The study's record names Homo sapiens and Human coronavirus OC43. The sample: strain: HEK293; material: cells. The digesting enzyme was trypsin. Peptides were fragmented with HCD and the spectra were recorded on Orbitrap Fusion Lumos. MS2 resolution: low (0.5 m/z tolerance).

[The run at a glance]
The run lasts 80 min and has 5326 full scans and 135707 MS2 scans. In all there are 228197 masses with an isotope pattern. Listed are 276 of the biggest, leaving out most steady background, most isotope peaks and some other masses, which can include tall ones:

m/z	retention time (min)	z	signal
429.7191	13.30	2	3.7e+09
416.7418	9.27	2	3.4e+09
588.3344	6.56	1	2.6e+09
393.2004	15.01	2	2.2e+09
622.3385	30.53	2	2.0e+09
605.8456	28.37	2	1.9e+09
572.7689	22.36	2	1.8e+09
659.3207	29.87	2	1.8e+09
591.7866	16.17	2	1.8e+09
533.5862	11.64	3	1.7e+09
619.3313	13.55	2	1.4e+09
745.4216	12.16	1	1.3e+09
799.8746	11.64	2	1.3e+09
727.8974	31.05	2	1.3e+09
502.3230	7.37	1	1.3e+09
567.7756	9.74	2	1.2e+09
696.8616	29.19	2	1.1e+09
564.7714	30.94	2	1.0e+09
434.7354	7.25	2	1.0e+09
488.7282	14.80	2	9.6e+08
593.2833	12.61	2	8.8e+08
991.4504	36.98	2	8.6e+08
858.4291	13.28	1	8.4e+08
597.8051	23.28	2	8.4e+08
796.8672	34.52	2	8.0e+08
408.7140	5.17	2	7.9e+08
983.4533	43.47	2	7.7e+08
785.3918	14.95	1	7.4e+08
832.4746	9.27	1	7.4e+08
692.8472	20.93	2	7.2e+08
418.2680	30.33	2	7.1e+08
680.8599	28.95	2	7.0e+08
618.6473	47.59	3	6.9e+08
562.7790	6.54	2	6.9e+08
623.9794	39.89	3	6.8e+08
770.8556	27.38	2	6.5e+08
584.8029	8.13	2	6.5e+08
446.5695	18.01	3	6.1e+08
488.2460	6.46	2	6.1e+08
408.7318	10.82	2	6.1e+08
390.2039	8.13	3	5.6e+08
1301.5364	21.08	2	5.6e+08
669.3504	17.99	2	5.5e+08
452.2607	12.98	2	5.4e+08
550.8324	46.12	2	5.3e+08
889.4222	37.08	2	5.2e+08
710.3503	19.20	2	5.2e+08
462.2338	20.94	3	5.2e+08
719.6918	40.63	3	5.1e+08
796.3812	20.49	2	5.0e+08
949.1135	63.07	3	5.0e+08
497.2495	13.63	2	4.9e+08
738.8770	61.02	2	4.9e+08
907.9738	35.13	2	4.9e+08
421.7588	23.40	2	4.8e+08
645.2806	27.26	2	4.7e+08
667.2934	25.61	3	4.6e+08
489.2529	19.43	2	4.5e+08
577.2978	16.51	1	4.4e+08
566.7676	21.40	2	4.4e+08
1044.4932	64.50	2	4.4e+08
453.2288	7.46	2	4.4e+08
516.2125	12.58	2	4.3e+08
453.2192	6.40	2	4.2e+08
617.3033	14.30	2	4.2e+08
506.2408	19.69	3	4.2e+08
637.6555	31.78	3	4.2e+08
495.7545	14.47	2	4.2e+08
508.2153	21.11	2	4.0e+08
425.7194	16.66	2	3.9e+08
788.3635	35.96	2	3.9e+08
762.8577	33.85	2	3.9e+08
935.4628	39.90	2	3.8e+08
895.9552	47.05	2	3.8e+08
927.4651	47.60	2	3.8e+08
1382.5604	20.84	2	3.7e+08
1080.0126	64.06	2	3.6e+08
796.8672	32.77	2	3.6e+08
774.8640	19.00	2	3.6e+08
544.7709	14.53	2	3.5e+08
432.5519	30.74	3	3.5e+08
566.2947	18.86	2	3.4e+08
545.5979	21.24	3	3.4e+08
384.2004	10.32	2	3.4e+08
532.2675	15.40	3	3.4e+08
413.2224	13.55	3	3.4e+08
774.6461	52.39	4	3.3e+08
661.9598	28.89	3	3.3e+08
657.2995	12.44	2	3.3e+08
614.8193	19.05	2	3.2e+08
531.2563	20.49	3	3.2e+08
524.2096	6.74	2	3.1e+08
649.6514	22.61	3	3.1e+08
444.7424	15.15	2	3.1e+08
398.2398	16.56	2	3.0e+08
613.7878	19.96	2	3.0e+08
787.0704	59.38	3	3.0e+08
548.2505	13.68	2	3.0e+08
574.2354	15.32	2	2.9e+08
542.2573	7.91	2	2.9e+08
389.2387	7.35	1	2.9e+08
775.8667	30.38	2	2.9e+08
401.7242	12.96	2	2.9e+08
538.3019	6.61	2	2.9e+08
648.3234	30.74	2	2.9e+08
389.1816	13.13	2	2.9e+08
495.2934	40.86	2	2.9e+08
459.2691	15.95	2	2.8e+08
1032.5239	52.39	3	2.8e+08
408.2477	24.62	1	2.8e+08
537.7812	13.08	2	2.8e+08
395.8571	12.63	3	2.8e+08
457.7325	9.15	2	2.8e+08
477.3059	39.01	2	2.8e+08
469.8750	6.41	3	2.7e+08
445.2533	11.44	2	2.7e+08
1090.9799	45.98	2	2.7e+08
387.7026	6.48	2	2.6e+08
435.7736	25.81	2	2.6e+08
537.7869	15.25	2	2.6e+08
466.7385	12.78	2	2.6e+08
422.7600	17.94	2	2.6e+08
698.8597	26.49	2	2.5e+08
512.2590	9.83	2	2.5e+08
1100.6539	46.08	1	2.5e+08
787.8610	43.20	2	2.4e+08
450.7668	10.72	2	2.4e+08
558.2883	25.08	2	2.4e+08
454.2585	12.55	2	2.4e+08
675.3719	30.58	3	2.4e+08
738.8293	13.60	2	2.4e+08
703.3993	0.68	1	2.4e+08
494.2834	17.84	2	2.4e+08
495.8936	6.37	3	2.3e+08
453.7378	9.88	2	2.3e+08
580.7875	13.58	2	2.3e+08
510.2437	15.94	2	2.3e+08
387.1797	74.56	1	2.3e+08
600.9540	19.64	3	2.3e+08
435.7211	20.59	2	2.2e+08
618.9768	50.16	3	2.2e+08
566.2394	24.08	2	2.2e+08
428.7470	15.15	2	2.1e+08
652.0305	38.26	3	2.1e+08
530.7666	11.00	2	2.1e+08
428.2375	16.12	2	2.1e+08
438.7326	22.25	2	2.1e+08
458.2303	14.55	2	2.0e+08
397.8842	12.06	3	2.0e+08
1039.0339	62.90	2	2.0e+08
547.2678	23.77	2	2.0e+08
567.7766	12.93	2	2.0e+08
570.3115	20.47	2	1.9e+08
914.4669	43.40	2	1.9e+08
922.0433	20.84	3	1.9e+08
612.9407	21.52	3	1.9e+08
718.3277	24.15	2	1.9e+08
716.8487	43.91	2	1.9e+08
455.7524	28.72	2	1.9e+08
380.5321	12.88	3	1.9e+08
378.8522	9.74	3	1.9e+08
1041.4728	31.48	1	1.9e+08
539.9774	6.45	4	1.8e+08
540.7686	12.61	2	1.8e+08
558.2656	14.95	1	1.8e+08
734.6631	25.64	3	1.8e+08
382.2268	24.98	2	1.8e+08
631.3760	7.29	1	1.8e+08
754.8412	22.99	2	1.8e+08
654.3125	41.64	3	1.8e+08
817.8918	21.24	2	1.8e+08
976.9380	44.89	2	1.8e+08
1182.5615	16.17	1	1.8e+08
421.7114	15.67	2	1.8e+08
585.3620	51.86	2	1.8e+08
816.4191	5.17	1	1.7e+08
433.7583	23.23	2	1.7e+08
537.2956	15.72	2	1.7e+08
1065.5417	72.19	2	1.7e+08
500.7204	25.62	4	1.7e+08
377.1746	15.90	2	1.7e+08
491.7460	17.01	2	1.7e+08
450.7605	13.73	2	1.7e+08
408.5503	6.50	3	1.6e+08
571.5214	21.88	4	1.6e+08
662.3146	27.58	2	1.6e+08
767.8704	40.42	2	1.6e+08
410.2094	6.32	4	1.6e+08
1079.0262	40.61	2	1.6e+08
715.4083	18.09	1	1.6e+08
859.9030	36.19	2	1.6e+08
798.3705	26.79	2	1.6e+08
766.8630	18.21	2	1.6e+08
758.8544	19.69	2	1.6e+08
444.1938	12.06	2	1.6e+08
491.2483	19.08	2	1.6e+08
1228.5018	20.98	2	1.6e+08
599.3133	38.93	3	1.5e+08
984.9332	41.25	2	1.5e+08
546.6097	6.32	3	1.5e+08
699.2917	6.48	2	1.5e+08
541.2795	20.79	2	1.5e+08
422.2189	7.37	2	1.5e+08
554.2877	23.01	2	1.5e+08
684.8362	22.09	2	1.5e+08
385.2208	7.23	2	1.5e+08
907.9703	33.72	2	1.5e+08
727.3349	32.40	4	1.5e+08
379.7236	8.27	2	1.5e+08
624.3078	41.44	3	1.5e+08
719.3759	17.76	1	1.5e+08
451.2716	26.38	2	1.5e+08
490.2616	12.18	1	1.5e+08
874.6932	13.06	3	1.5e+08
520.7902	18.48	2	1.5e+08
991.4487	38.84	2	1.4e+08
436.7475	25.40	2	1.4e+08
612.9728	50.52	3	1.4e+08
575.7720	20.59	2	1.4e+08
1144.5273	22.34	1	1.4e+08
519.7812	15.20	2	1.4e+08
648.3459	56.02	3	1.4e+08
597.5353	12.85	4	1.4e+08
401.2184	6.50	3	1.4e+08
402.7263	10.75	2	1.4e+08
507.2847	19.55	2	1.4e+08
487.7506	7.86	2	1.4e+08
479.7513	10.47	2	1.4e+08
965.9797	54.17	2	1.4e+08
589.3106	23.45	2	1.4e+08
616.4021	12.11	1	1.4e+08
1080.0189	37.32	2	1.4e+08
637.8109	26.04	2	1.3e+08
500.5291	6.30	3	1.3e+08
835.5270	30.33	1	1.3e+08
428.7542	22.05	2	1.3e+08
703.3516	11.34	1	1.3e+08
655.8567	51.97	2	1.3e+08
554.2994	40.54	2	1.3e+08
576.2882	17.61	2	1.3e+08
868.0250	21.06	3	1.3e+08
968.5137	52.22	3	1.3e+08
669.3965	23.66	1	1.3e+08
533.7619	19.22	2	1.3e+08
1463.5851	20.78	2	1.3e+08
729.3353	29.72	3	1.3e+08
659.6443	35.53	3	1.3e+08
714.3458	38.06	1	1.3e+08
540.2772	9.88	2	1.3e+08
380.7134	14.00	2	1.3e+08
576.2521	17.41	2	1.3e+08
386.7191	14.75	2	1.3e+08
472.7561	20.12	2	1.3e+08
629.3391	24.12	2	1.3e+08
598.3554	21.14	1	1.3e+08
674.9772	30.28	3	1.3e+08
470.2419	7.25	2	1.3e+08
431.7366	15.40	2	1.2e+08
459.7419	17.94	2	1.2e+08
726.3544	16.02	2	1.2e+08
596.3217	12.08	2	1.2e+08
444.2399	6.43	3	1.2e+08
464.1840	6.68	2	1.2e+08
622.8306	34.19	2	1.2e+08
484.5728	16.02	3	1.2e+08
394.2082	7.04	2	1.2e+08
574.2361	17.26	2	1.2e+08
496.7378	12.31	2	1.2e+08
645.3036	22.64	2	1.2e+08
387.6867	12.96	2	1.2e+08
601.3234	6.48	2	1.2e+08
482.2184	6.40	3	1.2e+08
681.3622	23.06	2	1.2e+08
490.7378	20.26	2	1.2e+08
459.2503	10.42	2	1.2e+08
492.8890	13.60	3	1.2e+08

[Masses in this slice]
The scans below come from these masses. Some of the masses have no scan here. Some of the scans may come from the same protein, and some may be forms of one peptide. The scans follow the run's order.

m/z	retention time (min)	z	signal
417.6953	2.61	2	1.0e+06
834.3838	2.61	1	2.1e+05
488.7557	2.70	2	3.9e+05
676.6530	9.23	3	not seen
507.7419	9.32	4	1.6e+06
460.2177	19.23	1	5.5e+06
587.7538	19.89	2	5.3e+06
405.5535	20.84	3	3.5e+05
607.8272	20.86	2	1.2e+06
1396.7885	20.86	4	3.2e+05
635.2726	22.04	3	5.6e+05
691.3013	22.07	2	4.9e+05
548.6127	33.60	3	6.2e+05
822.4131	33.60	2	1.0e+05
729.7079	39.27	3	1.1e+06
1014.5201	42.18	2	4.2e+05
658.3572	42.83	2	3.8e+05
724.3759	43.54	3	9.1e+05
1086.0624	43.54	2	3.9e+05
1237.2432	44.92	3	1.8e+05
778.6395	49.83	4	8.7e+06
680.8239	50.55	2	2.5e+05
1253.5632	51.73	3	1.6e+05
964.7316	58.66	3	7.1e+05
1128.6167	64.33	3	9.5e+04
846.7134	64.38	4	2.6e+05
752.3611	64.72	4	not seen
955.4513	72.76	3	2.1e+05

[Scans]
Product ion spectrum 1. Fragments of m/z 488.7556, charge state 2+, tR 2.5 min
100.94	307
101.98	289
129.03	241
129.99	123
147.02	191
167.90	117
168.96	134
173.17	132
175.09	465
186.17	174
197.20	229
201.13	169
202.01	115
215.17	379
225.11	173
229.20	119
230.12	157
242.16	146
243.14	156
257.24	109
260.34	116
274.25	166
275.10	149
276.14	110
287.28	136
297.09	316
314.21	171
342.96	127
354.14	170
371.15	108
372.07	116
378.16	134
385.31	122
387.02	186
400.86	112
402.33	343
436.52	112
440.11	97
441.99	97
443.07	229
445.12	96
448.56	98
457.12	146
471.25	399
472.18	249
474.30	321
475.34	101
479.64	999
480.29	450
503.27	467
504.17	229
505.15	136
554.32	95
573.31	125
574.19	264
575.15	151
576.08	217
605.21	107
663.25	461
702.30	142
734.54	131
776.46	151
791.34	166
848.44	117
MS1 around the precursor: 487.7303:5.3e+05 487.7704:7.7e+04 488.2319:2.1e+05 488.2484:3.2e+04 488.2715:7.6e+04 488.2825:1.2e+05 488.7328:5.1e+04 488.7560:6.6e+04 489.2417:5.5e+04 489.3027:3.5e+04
Ion assignments: y1 (147.02); y4 (474.30); y5 (605.21); y6 (734.54); b2 (243.14); b3 (372.07); b4 (503.27); b5 (574.19); b6 (702.30); y1-H2O (129.03); y2-H2O (257.24); y3-H2O (385.31); b2-H2O (225.11); b3-H2O (354.14); a2 (215.17); parent-H2O(2+) (479.64); y4 iso1 (475.34)
Peptide matches:
#1 EIEMAQKK - 60%
#2 none of these - 40%

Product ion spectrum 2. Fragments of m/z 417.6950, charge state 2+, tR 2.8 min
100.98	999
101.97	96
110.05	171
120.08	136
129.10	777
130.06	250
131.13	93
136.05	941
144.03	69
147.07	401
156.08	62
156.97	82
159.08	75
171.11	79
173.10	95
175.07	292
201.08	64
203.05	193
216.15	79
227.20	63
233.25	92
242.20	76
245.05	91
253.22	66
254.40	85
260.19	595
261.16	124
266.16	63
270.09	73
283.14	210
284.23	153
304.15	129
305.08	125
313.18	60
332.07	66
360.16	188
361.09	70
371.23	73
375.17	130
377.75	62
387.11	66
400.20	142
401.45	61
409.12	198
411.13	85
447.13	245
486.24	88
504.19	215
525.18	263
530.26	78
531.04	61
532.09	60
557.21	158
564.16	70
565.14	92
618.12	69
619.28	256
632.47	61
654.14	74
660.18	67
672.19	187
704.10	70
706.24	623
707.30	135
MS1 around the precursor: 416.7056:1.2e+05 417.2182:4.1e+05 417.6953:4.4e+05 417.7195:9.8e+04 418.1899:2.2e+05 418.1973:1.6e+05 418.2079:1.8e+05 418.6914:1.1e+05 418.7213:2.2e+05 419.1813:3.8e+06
Ion assignments: y1 (147.07); y2 (260.19); y3 (375.17); y4 (504.19); y5 (619.28); y6 (706.24); b3 (216.15); y2-H2O (242.20); y4-H2O (486.24); b4-H2O (313.18); b6-H2O (557.21); a2 (100.98); b2 or y1-H2O (129.10); y6 iso1 (707.30)
Peptide matches:
#1 GASDEDLK - 98%
From: DnaJ homolog subfamily B member 12 (DNAJB12, Q9NXW2) (or a close relative)

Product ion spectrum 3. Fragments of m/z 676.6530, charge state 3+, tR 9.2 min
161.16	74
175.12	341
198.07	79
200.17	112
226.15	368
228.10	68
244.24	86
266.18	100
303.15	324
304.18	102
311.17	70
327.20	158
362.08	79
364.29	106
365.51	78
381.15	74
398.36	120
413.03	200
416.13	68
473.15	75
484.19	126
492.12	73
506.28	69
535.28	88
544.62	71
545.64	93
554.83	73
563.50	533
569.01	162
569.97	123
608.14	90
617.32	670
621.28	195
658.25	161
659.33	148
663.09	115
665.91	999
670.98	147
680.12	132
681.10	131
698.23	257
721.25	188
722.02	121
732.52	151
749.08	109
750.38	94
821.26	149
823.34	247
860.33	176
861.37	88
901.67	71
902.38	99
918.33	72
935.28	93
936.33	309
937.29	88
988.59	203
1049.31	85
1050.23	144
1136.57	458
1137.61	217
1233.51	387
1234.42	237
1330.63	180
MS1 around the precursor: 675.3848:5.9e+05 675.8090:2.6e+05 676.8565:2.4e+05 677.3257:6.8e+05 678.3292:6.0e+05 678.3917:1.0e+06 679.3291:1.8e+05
Ion assignments: y1 (175.12); y3 (413.03); y4 (484.19); y5 (621.28); y5(2+) (311.17); y7 (823.34); y10 (1136.57); y10(2+) (569.01); y11 (1233.51); y11(2+) (617.32); y12 (1330.63); y12(2+) (665.91); y15(3+) (544.62); y17(2+) (902.38); b2 (226.15); b3 (327.20); b5(2+) (228.10); b7 (698.23); b11(2+) (545.64); b4-NH3 (381.15); b18-H2O(2+) (918.33); a2 (198.07); b4 or b8(2+) (398.36); parent-H2O(3+) (670.98); y10 iso1 (1137.61); y11 iso1 (1234.42)
Peptide matches:
#1 PQTAGDQPPPTDTTHATHR - 99%
From: DnaJ homolog subfamily B member 12 (DNAJB12, Q9NXW2)

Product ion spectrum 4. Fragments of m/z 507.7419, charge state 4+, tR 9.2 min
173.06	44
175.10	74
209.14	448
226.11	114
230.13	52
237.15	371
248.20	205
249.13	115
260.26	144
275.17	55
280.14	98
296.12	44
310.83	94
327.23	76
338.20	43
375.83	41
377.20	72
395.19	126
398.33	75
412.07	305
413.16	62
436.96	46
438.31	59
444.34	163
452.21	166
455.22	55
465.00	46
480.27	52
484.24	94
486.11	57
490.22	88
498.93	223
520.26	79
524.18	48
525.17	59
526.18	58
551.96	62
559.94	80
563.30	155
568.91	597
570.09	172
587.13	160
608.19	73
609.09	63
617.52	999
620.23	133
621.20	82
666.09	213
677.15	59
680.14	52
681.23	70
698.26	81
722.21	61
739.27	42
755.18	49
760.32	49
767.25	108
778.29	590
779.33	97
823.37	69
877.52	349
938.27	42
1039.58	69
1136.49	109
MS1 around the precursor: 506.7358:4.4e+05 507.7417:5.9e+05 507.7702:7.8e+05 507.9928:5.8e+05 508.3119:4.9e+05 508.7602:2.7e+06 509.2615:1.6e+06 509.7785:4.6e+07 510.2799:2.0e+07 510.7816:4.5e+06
Same neutral mass as scan 3, in a different charge state and at about the same time. Recurring here: that scan's b7, y1, y4, y7, y10, y10(2+), y11(2+) and y12(2+).
Ion assignments: y1 (175.10); y4 (484.24); y6 (722.21); y7 (823.37); y8 (938.27); y9 (1039.58); y9(2+) (520.26); y10 (1136.49); y10(2+) (568.91); y11(2+) (617.52); y11(3+) (412.07); y12(2+) (666.09); y12(3+) (444.34); b2 (226.11); b3 (327.23); b5 (455.22); b7 (698.26); y3-H2O (395.19); y10-H2O(2+) (559.94); b2-NH3 (209.14); b7-NH3 (681.23); a8 (767.25); b8-NH3 or y14-H2O(2+) (778.29)
Peptide matches:
#1 PQTAGDQPPPTDTTHATHR - 99%
From: DnaJ homolog subfamily B member 12 (DNAJB12, Q9NXW2)

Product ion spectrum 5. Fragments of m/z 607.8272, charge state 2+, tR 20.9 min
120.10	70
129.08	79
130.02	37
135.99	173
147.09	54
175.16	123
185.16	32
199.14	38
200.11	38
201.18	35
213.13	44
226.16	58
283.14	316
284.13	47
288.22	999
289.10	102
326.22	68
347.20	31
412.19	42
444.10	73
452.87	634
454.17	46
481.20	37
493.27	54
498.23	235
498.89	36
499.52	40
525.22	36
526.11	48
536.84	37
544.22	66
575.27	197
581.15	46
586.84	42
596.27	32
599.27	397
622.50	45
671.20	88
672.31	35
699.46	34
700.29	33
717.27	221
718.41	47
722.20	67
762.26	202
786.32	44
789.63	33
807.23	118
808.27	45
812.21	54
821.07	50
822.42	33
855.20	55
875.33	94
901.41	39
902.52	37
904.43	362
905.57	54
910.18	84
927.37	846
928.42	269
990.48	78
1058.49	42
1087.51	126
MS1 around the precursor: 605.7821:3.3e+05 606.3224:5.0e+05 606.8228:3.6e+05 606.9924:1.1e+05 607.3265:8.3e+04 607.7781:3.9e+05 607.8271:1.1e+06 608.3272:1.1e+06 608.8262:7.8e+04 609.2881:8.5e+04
Ion assignments: y1 (175.16); y2 (288.22); y6 (717.27); y9 (1058.49); b4 (498.23); b8 (927.37); b4-NH3 (481.20); a1 (129.08); y6 iso1 (718.41)
Peptide matches:
#1 RLLDQGEDLR - 98%
From: Cingulin (CGN, Q9P2M7)

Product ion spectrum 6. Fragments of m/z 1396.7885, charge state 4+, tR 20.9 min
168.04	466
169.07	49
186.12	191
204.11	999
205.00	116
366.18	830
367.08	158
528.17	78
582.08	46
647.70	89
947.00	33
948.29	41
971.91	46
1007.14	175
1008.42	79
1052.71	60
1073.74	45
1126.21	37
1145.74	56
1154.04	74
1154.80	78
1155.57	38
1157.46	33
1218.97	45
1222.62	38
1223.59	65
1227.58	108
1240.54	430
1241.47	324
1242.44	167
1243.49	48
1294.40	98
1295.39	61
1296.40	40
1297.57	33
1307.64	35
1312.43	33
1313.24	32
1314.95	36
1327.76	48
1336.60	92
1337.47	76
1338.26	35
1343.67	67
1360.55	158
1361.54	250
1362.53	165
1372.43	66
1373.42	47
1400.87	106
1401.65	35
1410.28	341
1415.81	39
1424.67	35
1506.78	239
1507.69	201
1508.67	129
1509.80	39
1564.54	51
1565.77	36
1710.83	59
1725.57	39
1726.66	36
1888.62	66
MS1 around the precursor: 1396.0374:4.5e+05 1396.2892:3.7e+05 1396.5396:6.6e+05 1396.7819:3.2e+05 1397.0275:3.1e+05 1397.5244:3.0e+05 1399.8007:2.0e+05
Ion assignments: nothing assigned
Peptide matches: none found

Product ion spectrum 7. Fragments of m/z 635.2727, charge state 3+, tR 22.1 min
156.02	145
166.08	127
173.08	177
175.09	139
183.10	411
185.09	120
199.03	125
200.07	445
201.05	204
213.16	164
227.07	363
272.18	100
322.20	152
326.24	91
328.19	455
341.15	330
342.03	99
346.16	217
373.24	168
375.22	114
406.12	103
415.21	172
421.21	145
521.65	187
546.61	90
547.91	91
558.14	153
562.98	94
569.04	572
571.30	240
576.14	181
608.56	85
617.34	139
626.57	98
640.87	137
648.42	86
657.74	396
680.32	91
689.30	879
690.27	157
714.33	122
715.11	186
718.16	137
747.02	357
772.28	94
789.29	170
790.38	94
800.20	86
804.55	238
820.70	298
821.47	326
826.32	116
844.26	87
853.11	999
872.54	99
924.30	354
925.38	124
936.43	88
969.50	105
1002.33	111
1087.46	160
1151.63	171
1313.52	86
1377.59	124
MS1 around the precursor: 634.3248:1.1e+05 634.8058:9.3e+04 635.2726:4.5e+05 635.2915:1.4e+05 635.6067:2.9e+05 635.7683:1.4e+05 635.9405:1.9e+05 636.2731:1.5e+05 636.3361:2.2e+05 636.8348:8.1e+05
Ion assignments: y1 (175.09); y2 (322.20); y3 (421.21); y5 (718.16); y6 (789.29); y7 (936.43); y9 (1151.63); y9(2+) (576.14); y10(2+) (640.87); y11 (1377.59); y11(2+) (689.30); y12(2+) (747.02); y13(2+) (804.55); y14(2+) (853.11); y14(3+) (569.04); b2 (200.07); y6-NH3 (772.28); b2-NH3 (183.10); y4 or b10(2+) (558.14); y6 iso1 (790.38)
Peptide matches:
#1 AQPDDPESQM(+15.99)AC(+57.02)HVFR - 99%
From: TBC1 domain family member 4 (TBC1D4, O60343)

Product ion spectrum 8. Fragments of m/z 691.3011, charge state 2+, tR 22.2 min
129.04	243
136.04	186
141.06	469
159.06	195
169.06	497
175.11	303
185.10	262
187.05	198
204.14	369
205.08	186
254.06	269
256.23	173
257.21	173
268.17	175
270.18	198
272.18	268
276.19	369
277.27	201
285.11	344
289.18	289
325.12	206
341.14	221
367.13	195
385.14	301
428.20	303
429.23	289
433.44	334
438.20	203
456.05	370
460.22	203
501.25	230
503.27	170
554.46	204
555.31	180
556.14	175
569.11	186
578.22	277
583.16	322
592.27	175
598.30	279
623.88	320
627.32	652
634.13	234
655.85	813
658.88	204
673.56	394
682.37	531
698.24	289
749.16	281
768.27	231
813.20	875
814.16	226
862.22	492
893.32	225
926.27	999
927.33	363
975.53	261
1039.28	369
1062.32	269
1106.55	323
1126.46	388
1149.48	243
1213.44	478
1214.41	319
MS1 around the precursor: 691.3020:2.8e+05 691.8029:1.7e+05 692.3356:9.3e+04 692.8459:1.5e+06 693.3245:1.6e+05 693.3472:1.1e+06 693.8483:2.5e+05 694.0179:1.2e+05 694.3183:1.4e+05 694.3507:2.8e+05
Ion assignments: y2 (276.19); y4 (583.16); y5 (698.24); y6 (813.20); y7 (926.27); y8 (1039.28); y9 (1126.46); y10 (1213.44); y11(2+) (655.85); b2 (169.06); b5 (456.05); y1-H2O (129.04); y10-H2O(2+) (598.30); b4-H2O (325.12); b5-H2O (438.20); a2 (141.06); a5 (428.20); parent-H2O(2+) (682.37); y6 iso1 (814.16); y7 iso1 (927.33); y10 iso1 (1214.41)
Peptide matches:
#1 APSSLIDDC(+57.02)M(+15.99)EK - 99%
From: TBC1 domain family member 4 (TBC1D4, O60343)

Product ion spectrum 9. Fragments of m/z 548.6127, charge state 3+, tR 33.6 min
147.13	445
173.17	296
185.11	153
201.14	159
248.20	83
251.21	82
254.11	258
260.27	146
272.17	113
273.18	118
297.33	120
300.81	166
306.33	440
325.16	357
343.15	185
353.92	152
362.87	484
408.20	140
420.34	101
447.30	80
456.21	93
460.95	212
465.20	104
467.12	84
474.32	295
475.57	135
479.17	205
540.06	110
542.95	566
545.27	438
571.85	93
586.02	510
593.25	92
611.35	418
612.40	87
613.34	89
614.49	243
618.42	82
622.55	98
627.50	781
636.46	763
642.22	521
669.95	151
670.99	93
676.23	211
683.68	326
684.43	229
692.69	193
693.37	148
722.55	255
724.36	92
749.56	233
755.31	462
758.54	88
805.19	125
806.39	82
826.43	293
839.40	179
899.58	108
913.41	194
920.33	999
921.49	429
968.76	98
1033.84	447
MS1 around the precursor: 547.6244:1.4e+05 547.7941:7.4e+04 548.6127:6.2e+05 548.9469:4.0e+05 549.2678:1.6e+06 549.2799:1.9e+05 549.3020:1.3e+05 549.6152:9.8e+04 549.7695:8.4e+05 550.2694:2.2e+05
Ion assignments: y1 (147.13); y2 (260.27); y4 (474.32); y5 (611.35); y5(2+) (306.33); y6(2+) (362.87); y7(2+) (420.34); b4 (545.27); b4(2+) (273.18); b5 (676.23); b7 (920.33); b7(2+) (460.95); b9(2+) (586.02); b10(2+) (636.46); b12(2+) (749.56); b10-H2O(2+) (627.50); parent-H2O(3+) (542.95); y5 iso1 (612.40); b7 iso1 (921.49)
Peptide matches:
#1 IRC(+57.02)DMEDIHTLLK - 99%
From: TBC1 domain family member 4 (TBC1D4, O60343)

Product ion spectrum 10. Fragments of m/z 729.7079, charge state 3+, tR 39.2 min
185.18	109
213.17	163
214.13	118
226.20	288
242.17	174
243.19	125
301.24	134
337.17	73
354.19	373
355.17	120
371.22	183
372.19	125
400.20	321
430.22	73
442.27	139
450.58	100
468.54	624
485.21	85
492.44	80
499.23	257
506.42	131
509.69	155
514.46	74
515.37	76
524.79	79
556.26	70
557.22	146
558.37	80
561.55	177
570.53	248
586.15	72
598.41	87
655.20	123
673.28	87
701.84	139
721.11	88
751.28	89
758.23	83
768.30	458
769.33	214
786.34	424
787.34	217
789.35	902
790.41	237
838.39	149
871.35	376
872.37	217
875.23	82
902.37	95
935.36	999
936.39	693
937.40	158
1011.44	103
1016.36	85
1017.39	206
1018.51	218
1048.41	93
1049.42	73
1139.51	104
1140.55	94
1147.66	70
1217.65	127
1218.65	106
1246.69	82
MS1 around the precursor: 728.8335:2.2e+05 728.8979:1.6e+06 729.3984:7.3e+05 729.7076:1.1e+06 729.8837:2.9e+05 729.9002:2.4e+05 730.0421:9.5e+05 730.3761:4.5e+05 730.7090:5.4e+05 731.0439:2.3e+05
Ion assignments: y6 (751.28); y7 (838.39); y8 (935.36); y8(2+) (468.54); y9 (1048.41); y9(2+) (524.79); y12(2+) (701.84); b4 (485.21); b5 (586.15); b6 (673.28); b6(2+) (337.17); b7 (786.34); b8(2+) (442.27); b9 (1011.44); b9(2+) (506.42); b10 (1139.51); b10(2+) (570.53); b3-H2O (354.19); b6-H2O (655.20); b7-H2O (768.30); y13(2+) or a7 (758.23); b3-H2O iso1 (355.17); b7-H2O iso1 (769.33); b7 iso1 (787.34); y8 iso1 (936.39); y9 iso1 (1049.42); b10 iso1 (1140.55)
Peptide matches:
#1 FSHLTSLPQQLPSQ(+0.98)QLM(+15.99)SK - 60%
#2 FSHLTSLPQQLPSQQ(+0.98)LM(+15.99)SK - 35%
From: La-related protein 1 (LARP1, Q6PKG0)

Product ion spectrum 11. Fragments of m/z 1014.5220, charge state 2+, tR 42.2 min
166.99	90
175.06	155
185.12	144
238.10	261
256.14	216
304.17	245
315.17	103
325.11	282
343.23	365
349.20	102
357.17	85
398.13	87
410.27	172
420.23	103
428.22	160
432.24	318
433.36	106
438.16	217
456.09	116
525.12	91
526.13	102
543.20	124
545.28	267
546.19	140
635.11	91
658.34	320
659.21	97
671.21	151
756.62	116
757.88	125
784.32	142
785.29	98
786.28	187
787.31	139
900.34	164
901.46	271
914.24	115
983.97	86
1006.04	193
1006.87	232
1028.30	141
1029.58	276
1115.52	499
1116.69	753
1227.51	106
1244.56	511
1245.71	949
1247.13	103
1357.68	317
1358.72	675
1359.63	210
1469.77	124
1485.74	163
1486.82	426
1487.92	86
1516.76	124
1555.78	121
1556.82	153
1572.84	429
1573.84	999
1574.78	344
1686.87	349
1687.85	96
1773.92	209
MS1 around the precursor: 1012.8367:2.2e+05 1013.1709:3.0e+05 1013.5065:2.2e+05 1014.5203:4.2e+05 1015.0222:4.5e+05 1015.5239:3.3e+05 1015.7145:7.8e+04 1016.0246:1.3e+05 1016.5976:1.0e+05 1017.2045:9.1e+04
Ion assignments: y1 (175.06); y2 (304.17); y3 (432.24); y4 (545.28); y5 (658.34); y7 (900.34); y9 (1115.52); y10 (1244.56); y11 (1357.68); y12 (1485.74); y13 (1572.84); b2 (185.12); b3 (256.14); b4 (343.23); b6 (543.20); b7 (671.21); b8 (784.32); y10-NH3 (1227.51); y13-NH3 (1555.78); b2-H2O (166.99); b3-H2O (238.10); b4-H2O (325.11); b5-H2O (438.16); a4 (315.17); a5 (428.22); y3 iso1 (433.36); y5 iso1 (659.21)
Peptide matches:
#1 PSASLSQLESQNQLLQER - 99%
From: Cingulin (CGN, Q9P2M7)

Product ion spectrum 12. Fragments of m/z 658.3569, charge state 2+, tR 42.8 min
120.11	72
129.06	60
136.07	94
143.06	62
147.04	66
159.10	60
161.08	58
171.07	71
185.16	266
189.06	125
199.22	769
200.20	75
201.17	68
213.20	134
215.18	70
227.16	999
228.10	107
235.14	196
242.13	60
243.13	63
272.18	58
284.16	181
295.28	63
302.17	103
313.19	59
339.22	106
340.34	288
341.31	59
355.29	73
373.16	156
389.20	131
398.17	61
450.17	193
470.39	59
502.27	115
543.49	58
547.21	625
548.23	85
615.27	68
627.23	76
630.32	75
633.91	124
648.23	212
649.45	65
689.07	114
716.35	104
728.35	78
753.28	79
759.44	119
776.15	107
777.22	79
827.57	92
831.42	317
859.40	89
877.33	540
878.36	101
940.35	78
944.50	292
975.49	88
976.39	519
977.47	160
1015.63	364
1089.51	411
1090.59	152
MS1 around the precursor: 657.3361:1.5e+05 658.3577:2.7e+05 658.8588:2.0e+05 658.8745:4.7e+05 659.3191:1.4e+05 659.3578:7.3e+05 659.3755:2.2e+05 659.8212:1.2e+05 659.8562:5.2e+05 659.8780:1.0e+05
Ion assignments: y2 (313.19); y3 (450.17); y4 (547.21); y5 (648.23); y7 (877.33); y8 (976.39); y9 (1089.51); b2 (227.16); b3 (340.34); b9(2+) (502.27); y5-H2O (630.32); y7-H2O (859.40); a2 (199.22); imm. Y (136.07); y4 iso1 (548.23); y7 iso1 (878.36); y8 iso1 (977.47); y9 iso1 (1090.59)
Peptide matches:
#1 ILIVTQTPHYM - 99%
From: La-related protein 1 (LARP1, Q6PKG0)

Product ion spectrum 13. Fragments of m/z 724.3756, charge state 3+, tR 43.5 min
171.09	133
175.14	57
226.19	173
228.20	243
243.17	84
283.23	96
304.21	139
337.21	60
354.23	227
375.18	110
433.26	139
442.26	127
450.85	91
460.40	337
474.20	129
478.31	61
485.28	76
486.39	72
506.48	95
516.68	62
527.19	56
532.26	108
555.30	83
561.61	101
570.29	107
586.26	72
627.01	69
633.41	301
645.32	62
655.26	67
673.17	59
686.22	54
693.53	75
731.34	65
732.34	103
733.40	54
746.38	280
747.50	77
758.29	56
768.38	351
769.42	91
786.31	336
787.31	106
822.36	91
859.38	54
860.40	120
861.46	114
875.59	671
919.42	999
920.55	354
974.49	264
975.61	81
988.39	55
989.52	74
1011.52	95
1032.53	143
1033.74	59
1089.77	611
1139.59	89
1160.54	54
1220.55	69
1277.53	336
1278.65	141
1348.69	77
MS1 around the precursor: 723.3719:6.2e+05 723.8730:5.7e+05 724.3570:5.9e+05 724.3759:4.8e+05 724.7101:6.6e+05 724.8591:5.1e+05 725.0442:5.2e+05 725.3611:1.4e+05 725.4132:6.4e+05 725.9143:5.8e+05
Ion assignments: y4 (478.31); y5(2+) (304.21); y7 (822.36); y8 (919.42); y8(2+) (460.40); y9 (1032.53); y9(2+) (516.68); y10 (1160.54); y12(2+) (693.53); b4 (485.28); b4(2+) (243.17); b5 (586.26); b6 (673.17); b6(2+) (337.21); b7 (786.31); b8(2+) (442.26); b9 (1011.52); b9(2+) (506.48); b10 (1139.59); b10(2+) (570.29); b11(2+) (627.01); b3-H2O (354.23); b6-H2O (655.26); b7-H2O (768.38); b10-H2O(2+) or b10-NH3(2+) (561.61); b7-H2O iso1 (769.42); b7 iso1 (787.31); y8 iso1 (920.55)
Peptide matches:
#1 FSHLTSLPQQLPSQQ(+0.98)LMSK - 55%
#2 FSHLTSLPQQLPSQ(+0.98)QLMSK - 45%
From: La-related protein 1 (LARP1, Q6PKG0)

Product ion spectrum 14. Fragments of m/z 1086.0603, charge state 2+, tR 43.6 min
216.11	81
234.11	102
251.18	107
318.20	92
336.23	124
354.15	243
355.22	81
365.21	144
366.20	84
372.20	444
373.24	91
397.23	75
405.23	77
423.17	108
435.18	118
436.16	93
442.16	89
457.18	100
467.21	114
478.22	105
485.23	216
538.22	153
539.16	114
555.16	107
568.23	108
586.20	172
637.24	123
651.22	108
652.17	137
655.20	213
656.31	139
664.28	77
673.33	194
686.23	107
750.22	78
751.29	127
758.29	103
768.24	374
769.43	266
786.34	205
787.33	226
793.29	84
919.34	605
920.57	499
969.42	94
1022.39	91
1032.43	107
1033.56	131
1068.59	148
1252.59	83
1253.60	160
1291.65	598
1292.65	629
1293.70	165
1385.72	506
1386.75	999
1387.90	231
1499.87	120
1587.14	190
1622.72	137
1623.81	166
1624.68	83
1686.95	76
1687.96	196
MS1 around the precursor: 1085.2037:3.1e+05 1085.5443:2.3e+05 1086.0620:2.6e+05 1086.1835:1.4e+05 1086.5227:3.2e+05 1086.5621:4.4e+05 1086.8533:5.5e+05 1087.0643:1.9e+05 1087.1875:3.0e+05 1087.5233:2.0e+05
Ion assignments: y2 (234.11); y3 (365.21); y4 (478.22); y8 (919.34); y9 (1032.43); y12 (1385.72); y13(2+) (750.22); y15 (1686.95); b3 (372.20); b4 (485.23); b5 (586.20); b6 (673.33); b7 (786.34); b11 (1252.59); y2-H2O (216.11); b3-H2O (354.15); b4-H2O (467.21); b5-H2O (568.23); a4 (457.18); b3-H2O iso1 (355.22); b3 iso1 (373.24)
Peptide matches:
#1 FSHLTSLPQQLPSQQ(+0.98)LMSK - 50%
#2 FSHLTSLPQQLPSQ(+0.98)QLMSK - 45%
From: La-related protein 1 (LARP1, Q6PKG0)

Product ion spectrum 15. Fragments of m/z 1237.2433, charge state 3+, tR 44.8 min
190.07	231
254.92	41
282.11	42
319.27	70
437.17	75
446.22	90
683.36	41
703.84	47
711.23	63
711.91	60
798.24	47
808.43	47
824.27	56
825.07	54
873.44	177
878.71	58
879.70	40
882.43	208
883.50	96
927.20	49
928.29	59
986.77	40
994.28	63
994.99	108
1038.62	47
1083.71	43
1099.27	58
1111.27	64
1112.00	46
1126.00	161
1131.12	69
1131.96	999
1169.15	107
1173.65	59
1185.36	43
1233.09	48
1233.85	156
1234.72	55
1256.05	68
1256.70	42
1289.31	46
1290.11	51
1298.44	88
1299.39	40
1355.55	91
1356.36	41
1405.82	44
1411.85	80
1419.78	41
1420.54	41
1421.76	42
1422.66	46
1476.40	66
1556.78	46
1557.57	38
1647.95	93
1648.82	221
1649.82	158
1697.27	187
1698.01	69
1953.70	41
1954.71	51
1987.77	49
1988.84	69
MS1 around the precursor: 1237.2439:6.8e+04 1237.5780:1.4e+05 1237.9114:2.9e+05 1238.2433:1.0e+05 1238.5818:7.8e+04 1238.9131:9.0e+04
Ion assignments: y4 (446.22); y9 (882.43); y15 (1421.76); y20(2+) (994.28); y22(2+) (1111.27); y24(2+) (1233.09); y26(2+) (1355.55); b1 (190.07); b2 (319.27); b7 (873.44); b25-H2O(2+) (1405.82); y17 or y31(2+) (1647.95); y9 iso1 (883.50); y15 iso1 (1422.66)
Peptide matches:
#1 (+42.01)-M(+15.99)EPPSC(+57.02)IQDEPFPHPLEPEPGVSAQPGPGKPSDK - 90%
From: TBC1 domain family member 4 (TBC1D4, O60343)

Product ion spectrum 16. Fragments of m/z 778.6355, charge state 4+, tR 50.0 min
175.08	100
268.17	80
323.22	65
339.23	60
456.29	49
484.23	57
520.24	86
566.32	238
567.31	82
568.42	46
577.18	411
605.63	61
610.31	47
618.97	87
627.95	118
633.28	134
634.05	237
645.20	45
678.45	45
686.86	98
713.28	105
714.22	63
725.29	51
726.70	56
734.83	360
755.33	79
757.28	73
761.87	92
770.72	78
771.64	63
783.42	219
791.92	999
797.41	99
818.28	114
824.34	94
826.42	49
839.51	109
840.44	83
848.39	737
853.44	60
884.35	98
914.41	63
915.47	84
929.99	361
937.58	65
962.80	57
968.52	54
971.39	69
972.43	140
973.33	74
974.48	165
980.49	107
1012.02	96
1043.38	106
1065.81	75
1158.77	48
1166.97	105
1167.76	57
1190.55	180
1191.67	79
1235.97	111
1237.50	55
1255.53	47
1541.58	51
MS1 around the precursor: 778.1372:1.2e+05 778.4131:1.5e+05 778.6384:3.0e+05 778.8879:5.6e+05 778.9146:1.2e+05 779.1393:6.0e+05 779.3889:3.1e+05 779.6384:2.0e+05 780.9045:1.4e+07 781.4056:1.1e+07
Ion assignments: nothing assigned
Peptide matches: not identified

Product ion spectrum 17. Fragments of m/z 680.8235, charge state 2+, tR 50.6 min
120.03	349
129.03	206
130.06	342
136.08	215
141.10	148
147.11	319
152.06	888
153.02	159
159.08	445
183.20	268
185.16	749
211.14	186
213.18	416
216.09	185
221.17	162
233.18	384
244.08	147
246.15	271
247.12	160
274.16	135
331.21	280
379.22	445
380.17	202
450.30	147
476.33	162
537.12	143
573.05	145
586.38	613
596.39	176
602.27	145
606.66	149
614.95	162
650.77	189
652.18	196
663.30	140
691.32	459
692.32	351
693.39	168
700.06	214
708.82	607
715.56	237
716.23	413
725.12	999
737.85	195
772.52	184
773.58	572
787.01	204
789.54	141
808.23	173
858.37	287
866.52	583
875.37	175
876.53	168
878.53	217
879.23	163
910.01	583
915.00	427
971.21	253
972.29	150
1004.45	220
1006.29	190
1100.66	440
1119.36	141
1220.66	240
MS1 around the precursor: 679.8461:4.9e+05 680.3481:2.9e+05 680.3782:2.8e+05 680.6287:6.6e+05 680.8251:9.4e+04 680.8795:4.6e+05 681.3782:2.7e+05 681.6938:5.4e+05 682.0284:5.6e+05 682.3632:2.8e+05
Ion assignments: y1 (147.11); y2 (244.08); y6 (716.23); b7 (875.37); y1-H2O (129.03); b2-NH3 (211.14); b7-NH3 or y7-H2O (858.37); y8 or b8 (1004.45)
Peptide matches:
#1 NLEQC(+57.02)TEELPK - 90%
From: Lung adenoma susceptibility protein 2 (LAS2, Q8IYD9)

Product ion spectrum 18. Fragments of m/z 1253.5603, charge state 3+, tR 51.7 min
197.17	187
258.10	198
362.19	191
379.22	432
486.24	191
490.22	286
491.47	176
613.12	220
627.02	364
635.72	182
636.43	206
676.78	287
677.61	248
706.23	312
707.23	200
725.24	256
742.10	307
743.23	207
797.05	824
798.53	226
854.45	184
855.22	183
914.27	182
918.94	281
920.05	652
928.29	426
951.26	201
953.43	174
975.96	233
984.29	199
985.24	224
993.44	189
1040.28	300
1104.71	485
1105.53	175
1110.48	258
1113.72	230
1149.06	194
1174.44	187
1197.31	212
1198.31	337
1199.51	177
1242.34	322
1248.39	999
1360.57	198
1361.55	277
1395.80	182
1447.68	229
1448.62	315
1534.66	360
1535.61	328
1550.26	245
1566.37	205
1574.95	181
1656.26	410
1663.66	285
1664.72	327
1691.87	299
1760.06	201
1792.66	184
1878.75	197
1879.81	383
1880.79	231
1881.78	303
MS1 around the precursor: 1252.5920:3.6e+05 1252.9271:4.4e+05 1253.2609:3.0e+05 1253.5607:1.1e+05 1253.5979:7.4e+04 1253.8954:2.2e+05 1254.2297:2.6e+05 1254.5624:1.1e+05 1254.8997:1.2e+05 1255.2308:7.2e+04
Ion assignments: y4 (490.22); y6 (706.23); y9 (1110.48); y10 (1197.31); y11 (1360.57); y12 (1447.68); y13 (1534.66); y14 (1663.66); b3 (379.22); b10(2+) (635.72); b15(2+) (928.29); b16(2+) (984.29); y2-H2O (258.10); b3-NH3 (362.19); b6-NH3 (725.24); b15-H2O(2+) (918.94); b5 or b15-H2O(3+) (613.12); b12(2+) or b6 (742.10); b16-NH3(2+) or b16-H2O(2+) (975.96); y13 iso1 (1535.61); y14 iso1 (1664.72)
Peptide matches:
#1 QLHAYEVEYHVLQDELQESSYSC(+57.02)EDSETLEK - 90%
From: TBC1 domain family member 4 (TBC1D4, O60343)

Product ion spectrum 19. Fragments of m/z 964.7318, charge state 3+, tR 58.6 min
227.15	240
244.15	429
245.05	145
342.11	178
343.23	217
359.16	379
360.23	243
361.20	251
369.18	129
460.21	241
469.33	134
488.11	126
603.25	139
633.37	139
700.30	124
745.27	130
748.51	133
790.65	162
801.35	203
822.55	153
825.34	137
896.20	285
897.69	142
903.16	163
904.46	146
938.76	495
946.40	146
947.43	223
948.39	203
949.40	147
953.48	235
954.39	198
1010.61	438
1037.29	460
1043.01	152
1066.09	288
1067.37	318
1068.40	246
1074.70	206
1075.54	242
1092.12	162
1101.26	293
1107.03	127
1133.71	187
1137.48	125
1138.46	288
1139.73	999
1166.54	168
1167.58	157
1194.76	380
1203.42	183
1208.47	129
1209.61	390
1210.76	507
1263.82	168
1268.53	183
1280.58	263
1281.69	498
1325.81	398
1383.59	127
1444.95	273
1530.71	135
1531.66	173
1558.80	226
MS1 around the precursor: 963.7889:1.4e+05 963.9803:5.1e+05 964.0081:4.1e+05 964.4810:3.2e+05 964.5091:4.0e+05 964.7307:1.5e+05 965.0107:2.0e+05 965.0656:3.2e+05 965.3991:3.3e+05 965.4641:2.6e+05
Ion assignments: y8 (1010.61); y10 (1268.53); y11 (1383.59); y12 (1530.71); y13(2+) (822.55); y14(2+) (896.20); y15(2+) (953.48); y17(2+) (1074.70); y19(2+) (1203.42); b2 (244.15); b3 (359.16); b4 (488.11); b6 (745.27); b19(2+) (1209.61); y3-NH3 (343.23); b2-NH3 (227.15); a4 (460.21)
Peptide matches:
#1 DQDEQEELDFLFDEEMEQM(+15.99)DGRK - 75%
#2 DQDEQEELDFLFDEEM(+15.99)EQMDGRK - 25%
From: La-related protein 1 (LARP1, Q6PKG0)

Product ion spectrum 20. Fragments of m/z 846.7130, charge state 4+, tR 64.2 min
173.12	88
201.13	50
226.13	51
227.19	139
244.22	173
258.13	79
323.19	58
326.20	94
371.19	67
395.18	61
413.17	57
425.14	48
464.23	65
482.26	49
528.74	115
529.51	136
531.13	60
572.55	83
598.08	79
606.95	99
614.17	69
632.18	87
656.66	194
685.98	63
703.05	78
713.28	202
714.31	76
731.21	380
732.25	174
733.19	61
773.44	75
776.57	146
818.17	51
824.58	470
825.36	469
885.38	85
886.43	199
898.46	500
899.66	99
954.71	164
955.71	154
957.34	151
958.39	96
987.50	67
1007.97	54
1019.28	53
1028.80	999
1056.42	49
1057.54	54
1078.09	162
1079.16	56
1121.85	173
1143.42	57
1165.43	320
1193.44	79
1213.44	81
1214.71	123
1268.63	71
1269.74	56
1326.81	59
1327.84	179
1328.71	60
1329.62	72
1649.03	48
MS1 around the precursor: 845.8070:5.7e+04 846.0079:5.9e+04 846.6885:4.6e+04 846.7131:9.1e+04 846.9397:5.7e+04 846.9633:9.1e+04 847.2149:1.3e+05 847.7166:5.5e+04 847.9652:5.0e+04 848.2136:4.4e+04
Ion assignments: y2 (244.22); y3(2+) (173.12); y7 (773.44); y8 (886.43); y15(2+) (824.58); y16(2+) (898.46); y17(2+) (954.71); y18(3+) (685.98); y19(2+) (1078.09); y22(2+) (1214.71); y24(3+) (885.38); b2 (258.13); b3 (371.19); b4 (531.13); b5 (632.18); b6 (731.21); b8 (957.34); b9 (1056.42); b9(2+) (528.74); b10 (1143.42); b12 (1329.62); y2-H2O (226.13); y2-NH3 (227.19); y18-H2O(2+) (1019.28); b5-H2O (614.17); b6-H2O (713.28); b6-H2O iso1 (714.31); b6 iso1 (732.25); b8 iso1 (958.39)
Peptide matches:
#1 PC(+57.02)IC(+57.02)TVPEVSSVFIFPPKPKDVLTITLTPK - 99%

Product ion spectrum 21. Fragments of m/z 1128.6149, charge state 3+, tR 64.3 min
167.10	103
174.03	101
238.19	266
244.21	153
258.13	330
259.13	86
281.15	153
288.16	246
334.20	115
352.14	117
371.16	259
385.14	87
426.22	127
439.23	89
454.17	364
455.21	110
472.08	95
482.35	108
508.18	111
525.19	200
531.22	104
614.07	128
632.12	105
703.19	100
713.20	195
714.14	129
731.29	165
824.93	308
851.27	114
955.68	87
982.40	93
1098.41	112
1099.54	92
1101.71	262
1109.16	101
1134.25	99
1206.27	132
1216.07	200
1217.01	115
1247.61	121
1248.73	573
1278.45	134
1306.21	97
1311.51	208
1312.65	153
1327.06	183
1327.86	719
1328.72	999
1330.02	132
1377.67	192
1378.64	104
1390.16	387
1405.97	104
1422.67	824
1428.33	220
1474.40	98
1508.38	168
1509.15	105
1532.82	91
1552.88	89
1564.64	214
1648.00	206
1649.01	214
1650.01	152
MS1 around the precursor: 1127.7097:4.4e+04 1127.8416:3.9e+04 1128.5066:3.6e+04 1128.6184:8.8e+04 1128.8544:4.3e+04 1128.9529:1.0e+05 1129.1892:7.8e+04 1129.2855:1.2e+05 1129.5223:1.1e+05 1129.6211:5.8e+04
Same neutral mass as scan 20, in a different charge state and at about the same time. The peaks in common include scan 20's b2, b3, b4, b5, b6, y2 and y15(2+).
Ion assignments: y2 (244.21); y15 (1648.00); y15(2+) (824.93); y24(2+) (1327.06); b2 (258.13); b3 (371.16); b4 (531.22); b5 (632.12); b6 (731.29); b23(2+) (1306.21); b12-H2O (1311.51); b12-H2O iso1 (1312.65); y15 iso1 (1649.01)
Peptide matches:
#1 PC(+57.02)IC(+57.02)TVPEVSSVFIFPPKPKDVLTITLTPK - 90%

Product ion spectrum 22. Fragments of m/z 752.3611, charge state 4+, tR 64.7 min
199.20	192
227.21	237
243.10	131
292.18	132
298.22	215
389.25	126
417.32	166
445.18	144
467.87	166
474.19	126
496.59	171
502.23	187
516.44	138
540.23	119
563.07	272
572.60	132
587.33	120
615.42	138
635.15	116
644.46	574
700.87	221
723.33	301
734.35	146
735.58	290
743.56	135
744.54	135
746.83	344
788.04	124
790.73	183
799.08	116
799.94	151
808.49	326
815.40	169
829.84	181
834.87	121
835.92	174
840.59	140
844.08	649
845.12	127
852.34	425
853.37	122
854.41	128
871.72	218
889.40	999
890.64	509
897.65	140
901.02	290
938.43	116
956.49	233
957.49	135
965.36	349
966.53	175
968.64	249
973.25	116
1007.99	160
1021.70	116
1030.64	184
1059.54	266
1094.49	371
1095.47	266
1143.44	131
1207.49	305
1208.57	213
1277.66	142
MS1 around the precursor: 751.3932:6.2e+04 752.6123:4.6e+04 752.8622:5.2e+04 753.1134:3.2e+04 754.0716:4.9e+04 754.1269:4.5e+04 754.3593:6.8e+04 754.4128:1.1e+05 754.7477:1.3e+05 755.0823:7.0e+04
Ion assignments: y6 (723.33); y7 (852.34); y8 (965.36); y9 (1094.49); y10 (1207.49); y16(2+) (889.40); b10 (1143.44); b12(2+) (644.46); b13(2+) (700.87); b14(2+) (744.54); b15(2+) (808.49); b16(2+) (844.08); b19(2+) (1021.70); y2-NH3 (243.10); y4-NH3 (445.18); b16-H2O(2+) (834.87); y7 iso1 (853.37); y8 iso1 (966.53); y9 iso1 (1095.47); y10 iso1 (1208.57)
Peptide matches:
#1 PNGEKPDEFESGISQALLELEM(+15.99)NSDLK - 90%
From: Small ribosomal subunit protein eS7 (RPS7, P62081)

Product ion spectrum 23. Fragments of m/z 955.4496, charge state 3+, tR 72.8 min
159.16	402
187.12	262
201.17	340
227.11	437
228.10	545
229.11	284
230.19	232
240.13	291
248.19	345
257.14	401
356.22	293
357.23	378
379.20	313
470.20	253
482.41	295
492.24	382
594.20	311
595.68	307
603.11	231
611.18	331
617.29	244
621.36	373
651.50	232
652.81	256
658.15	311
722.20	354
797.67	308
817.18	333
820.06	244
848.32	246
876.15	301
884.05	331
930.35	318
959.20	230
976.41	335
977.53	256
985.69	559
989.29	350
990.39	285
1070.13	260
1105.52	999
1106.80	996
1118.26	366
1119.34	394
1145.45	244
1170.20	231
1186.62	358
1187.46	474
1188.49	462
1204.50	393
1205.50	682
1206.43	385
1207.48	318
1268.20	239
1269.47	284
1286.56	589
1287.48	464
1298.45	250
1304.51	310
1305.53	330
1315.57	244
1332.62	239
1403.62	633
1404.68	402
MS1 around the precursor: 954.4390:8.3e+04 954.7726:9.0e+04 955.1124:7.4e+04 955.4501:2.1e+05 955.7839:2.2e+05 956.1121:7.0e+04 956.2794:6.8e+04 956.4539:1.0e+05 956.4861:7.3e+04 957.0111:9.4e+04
Ion assignments: y2 (248.19); y3 (379.20); y4 (492.24); y5 (621.36); y7 (848.32); y8 (976.41); y9 (1105.52); y10 (1204.50); y11 (1332.62); b7 (876.15); b8 (989.29); b9 (1118.26); b10 (1205.50); b11 (1304.51); b11(2+) (652.81); b12 (1403.62); b20(2+) (1186.62); y11-NH3 (1315.57); y8 iso1 (977.53); b10 iso1 (1206.43); b12 iso1 (1404.68)
Peptide matches:
#1 EESDYHDLESVVQQVEQNLELMTK at M+1 - 99%
From: Endosome-associated-trafficking regulator 1 (ENTR1, Q96C92)

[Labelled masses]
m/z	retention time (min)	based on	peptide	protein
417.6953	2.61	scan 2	GASDEDLK	DNAJB12 (or a close relative)
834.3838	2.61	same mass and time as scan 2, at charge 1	GASDEDLK	DNAJB12 (or a close relative)
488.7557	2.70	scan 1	EIEMAQKK (uncertain)	-
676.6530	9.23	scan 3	PQTAGDQPPPTDTTHATHR	DNAJB12
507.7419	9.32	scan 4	PQTAGDQPPPTDTTHATHR	DNAJB12
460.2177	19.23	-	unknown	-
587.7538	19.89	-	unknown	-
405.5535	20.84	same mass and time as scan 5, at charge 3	RLLDQGEDLR	CGN
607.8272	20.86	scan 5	RLLDQGEDLR	CGN
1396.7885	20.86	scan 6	unknown	-
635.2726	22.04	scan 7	AQPDDPESQM(+15.99)AC(+57.02)HVFR	TBC1D4
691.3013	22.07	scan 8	APSSLIDDC(+57.02)M(+15.99)EK	TBC1D4
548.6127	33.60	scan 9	IRC(+57.02)DMEDIHTLLK	TBC1D4
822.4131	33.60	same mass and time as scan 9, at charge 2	IRC(+57.02)DMEDIHTLLK	TBC1D4
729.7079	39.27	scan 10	FSHLTSLPQQLPSQ(+0.98)QLM(+15.99)SK (site uncertain)	LARP1
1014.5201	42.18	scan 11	PSASLSQLESQNQLLQER	CGN
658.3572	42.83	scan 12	ILIVTQTPHYM	LARP1
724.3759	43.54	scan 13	FSHLTSLPQQLPSQQ(+0.98)LMSK (site uncertain)	LARP1
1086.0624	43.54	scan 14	FSHLTSLPQQLPSQQ(+0.98)LMSK (site uncertain)	LARP1
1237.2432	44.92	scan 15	(+42.01)-M(+15.99)EPPSC(+57.02)IQDEPFPHPLEPEPGVSAQPGPGKPSDK	TBC1D4
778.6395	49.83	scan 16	unknown	-
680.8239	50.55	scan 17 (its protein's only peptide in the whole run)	NLEQC(+57.02)TEELPK	LAS2 (rests on one peptide)
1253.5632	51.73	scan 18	QLHAYEVEYHVLQDELQESSYSC(+57.02)EDSETLEK	TBC1D4
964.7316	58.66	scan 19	DQDEQEELDFLFDEEMEQM(+15.99)DGRK (site uncertain)	LARP1
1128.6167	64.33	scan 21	PC(+57.02)IC(+57.02)TVPEVSSVFIFPPKPKDVLTITLTPK	-
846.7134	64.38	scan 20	PC(+57.02)IC(+57.02)TVPEVSSVFIFPPKPKDVLTITLTPK	-
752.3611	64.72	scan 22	PNGEKPDEFESGISQALLELEM(+15.99)NSDLK	RPS7
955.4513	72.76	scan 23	EESDYHDLESVVQQVEQNLELMTK at M+1	ENTR1

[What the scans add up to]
- Scans 2, 3 and 4: 2 peptides of DnaJ homolog subfamily B member 12 (DNAJB12, Q9NXW2). These scans cover residues 54-72 and 120-127 of its 375 residues. 1 of the peptides could also come from a close relative.
- Scans 5 and 11: 2 peptides of Cingulin (CGN, Q9P2M7). These scans cover residues 429-438 and 1043-1060 of its 1203 residues.
- Scans 7, 8, 9, 15 and 18: 5 peptides of TBC1 domain family member 4 (TBC1D4, O60343). These scans cover residues 1-34, 145-160, 217-228, 904-916 and 1171-1201 of its 1298 residues.
- Scans 10, 12, 13, 14 and 19: 3 peptides of La-related protein 1 (LARP1, Q6PKG0). These scans cover residues 579-620 and 643-653 of its 1096 residues.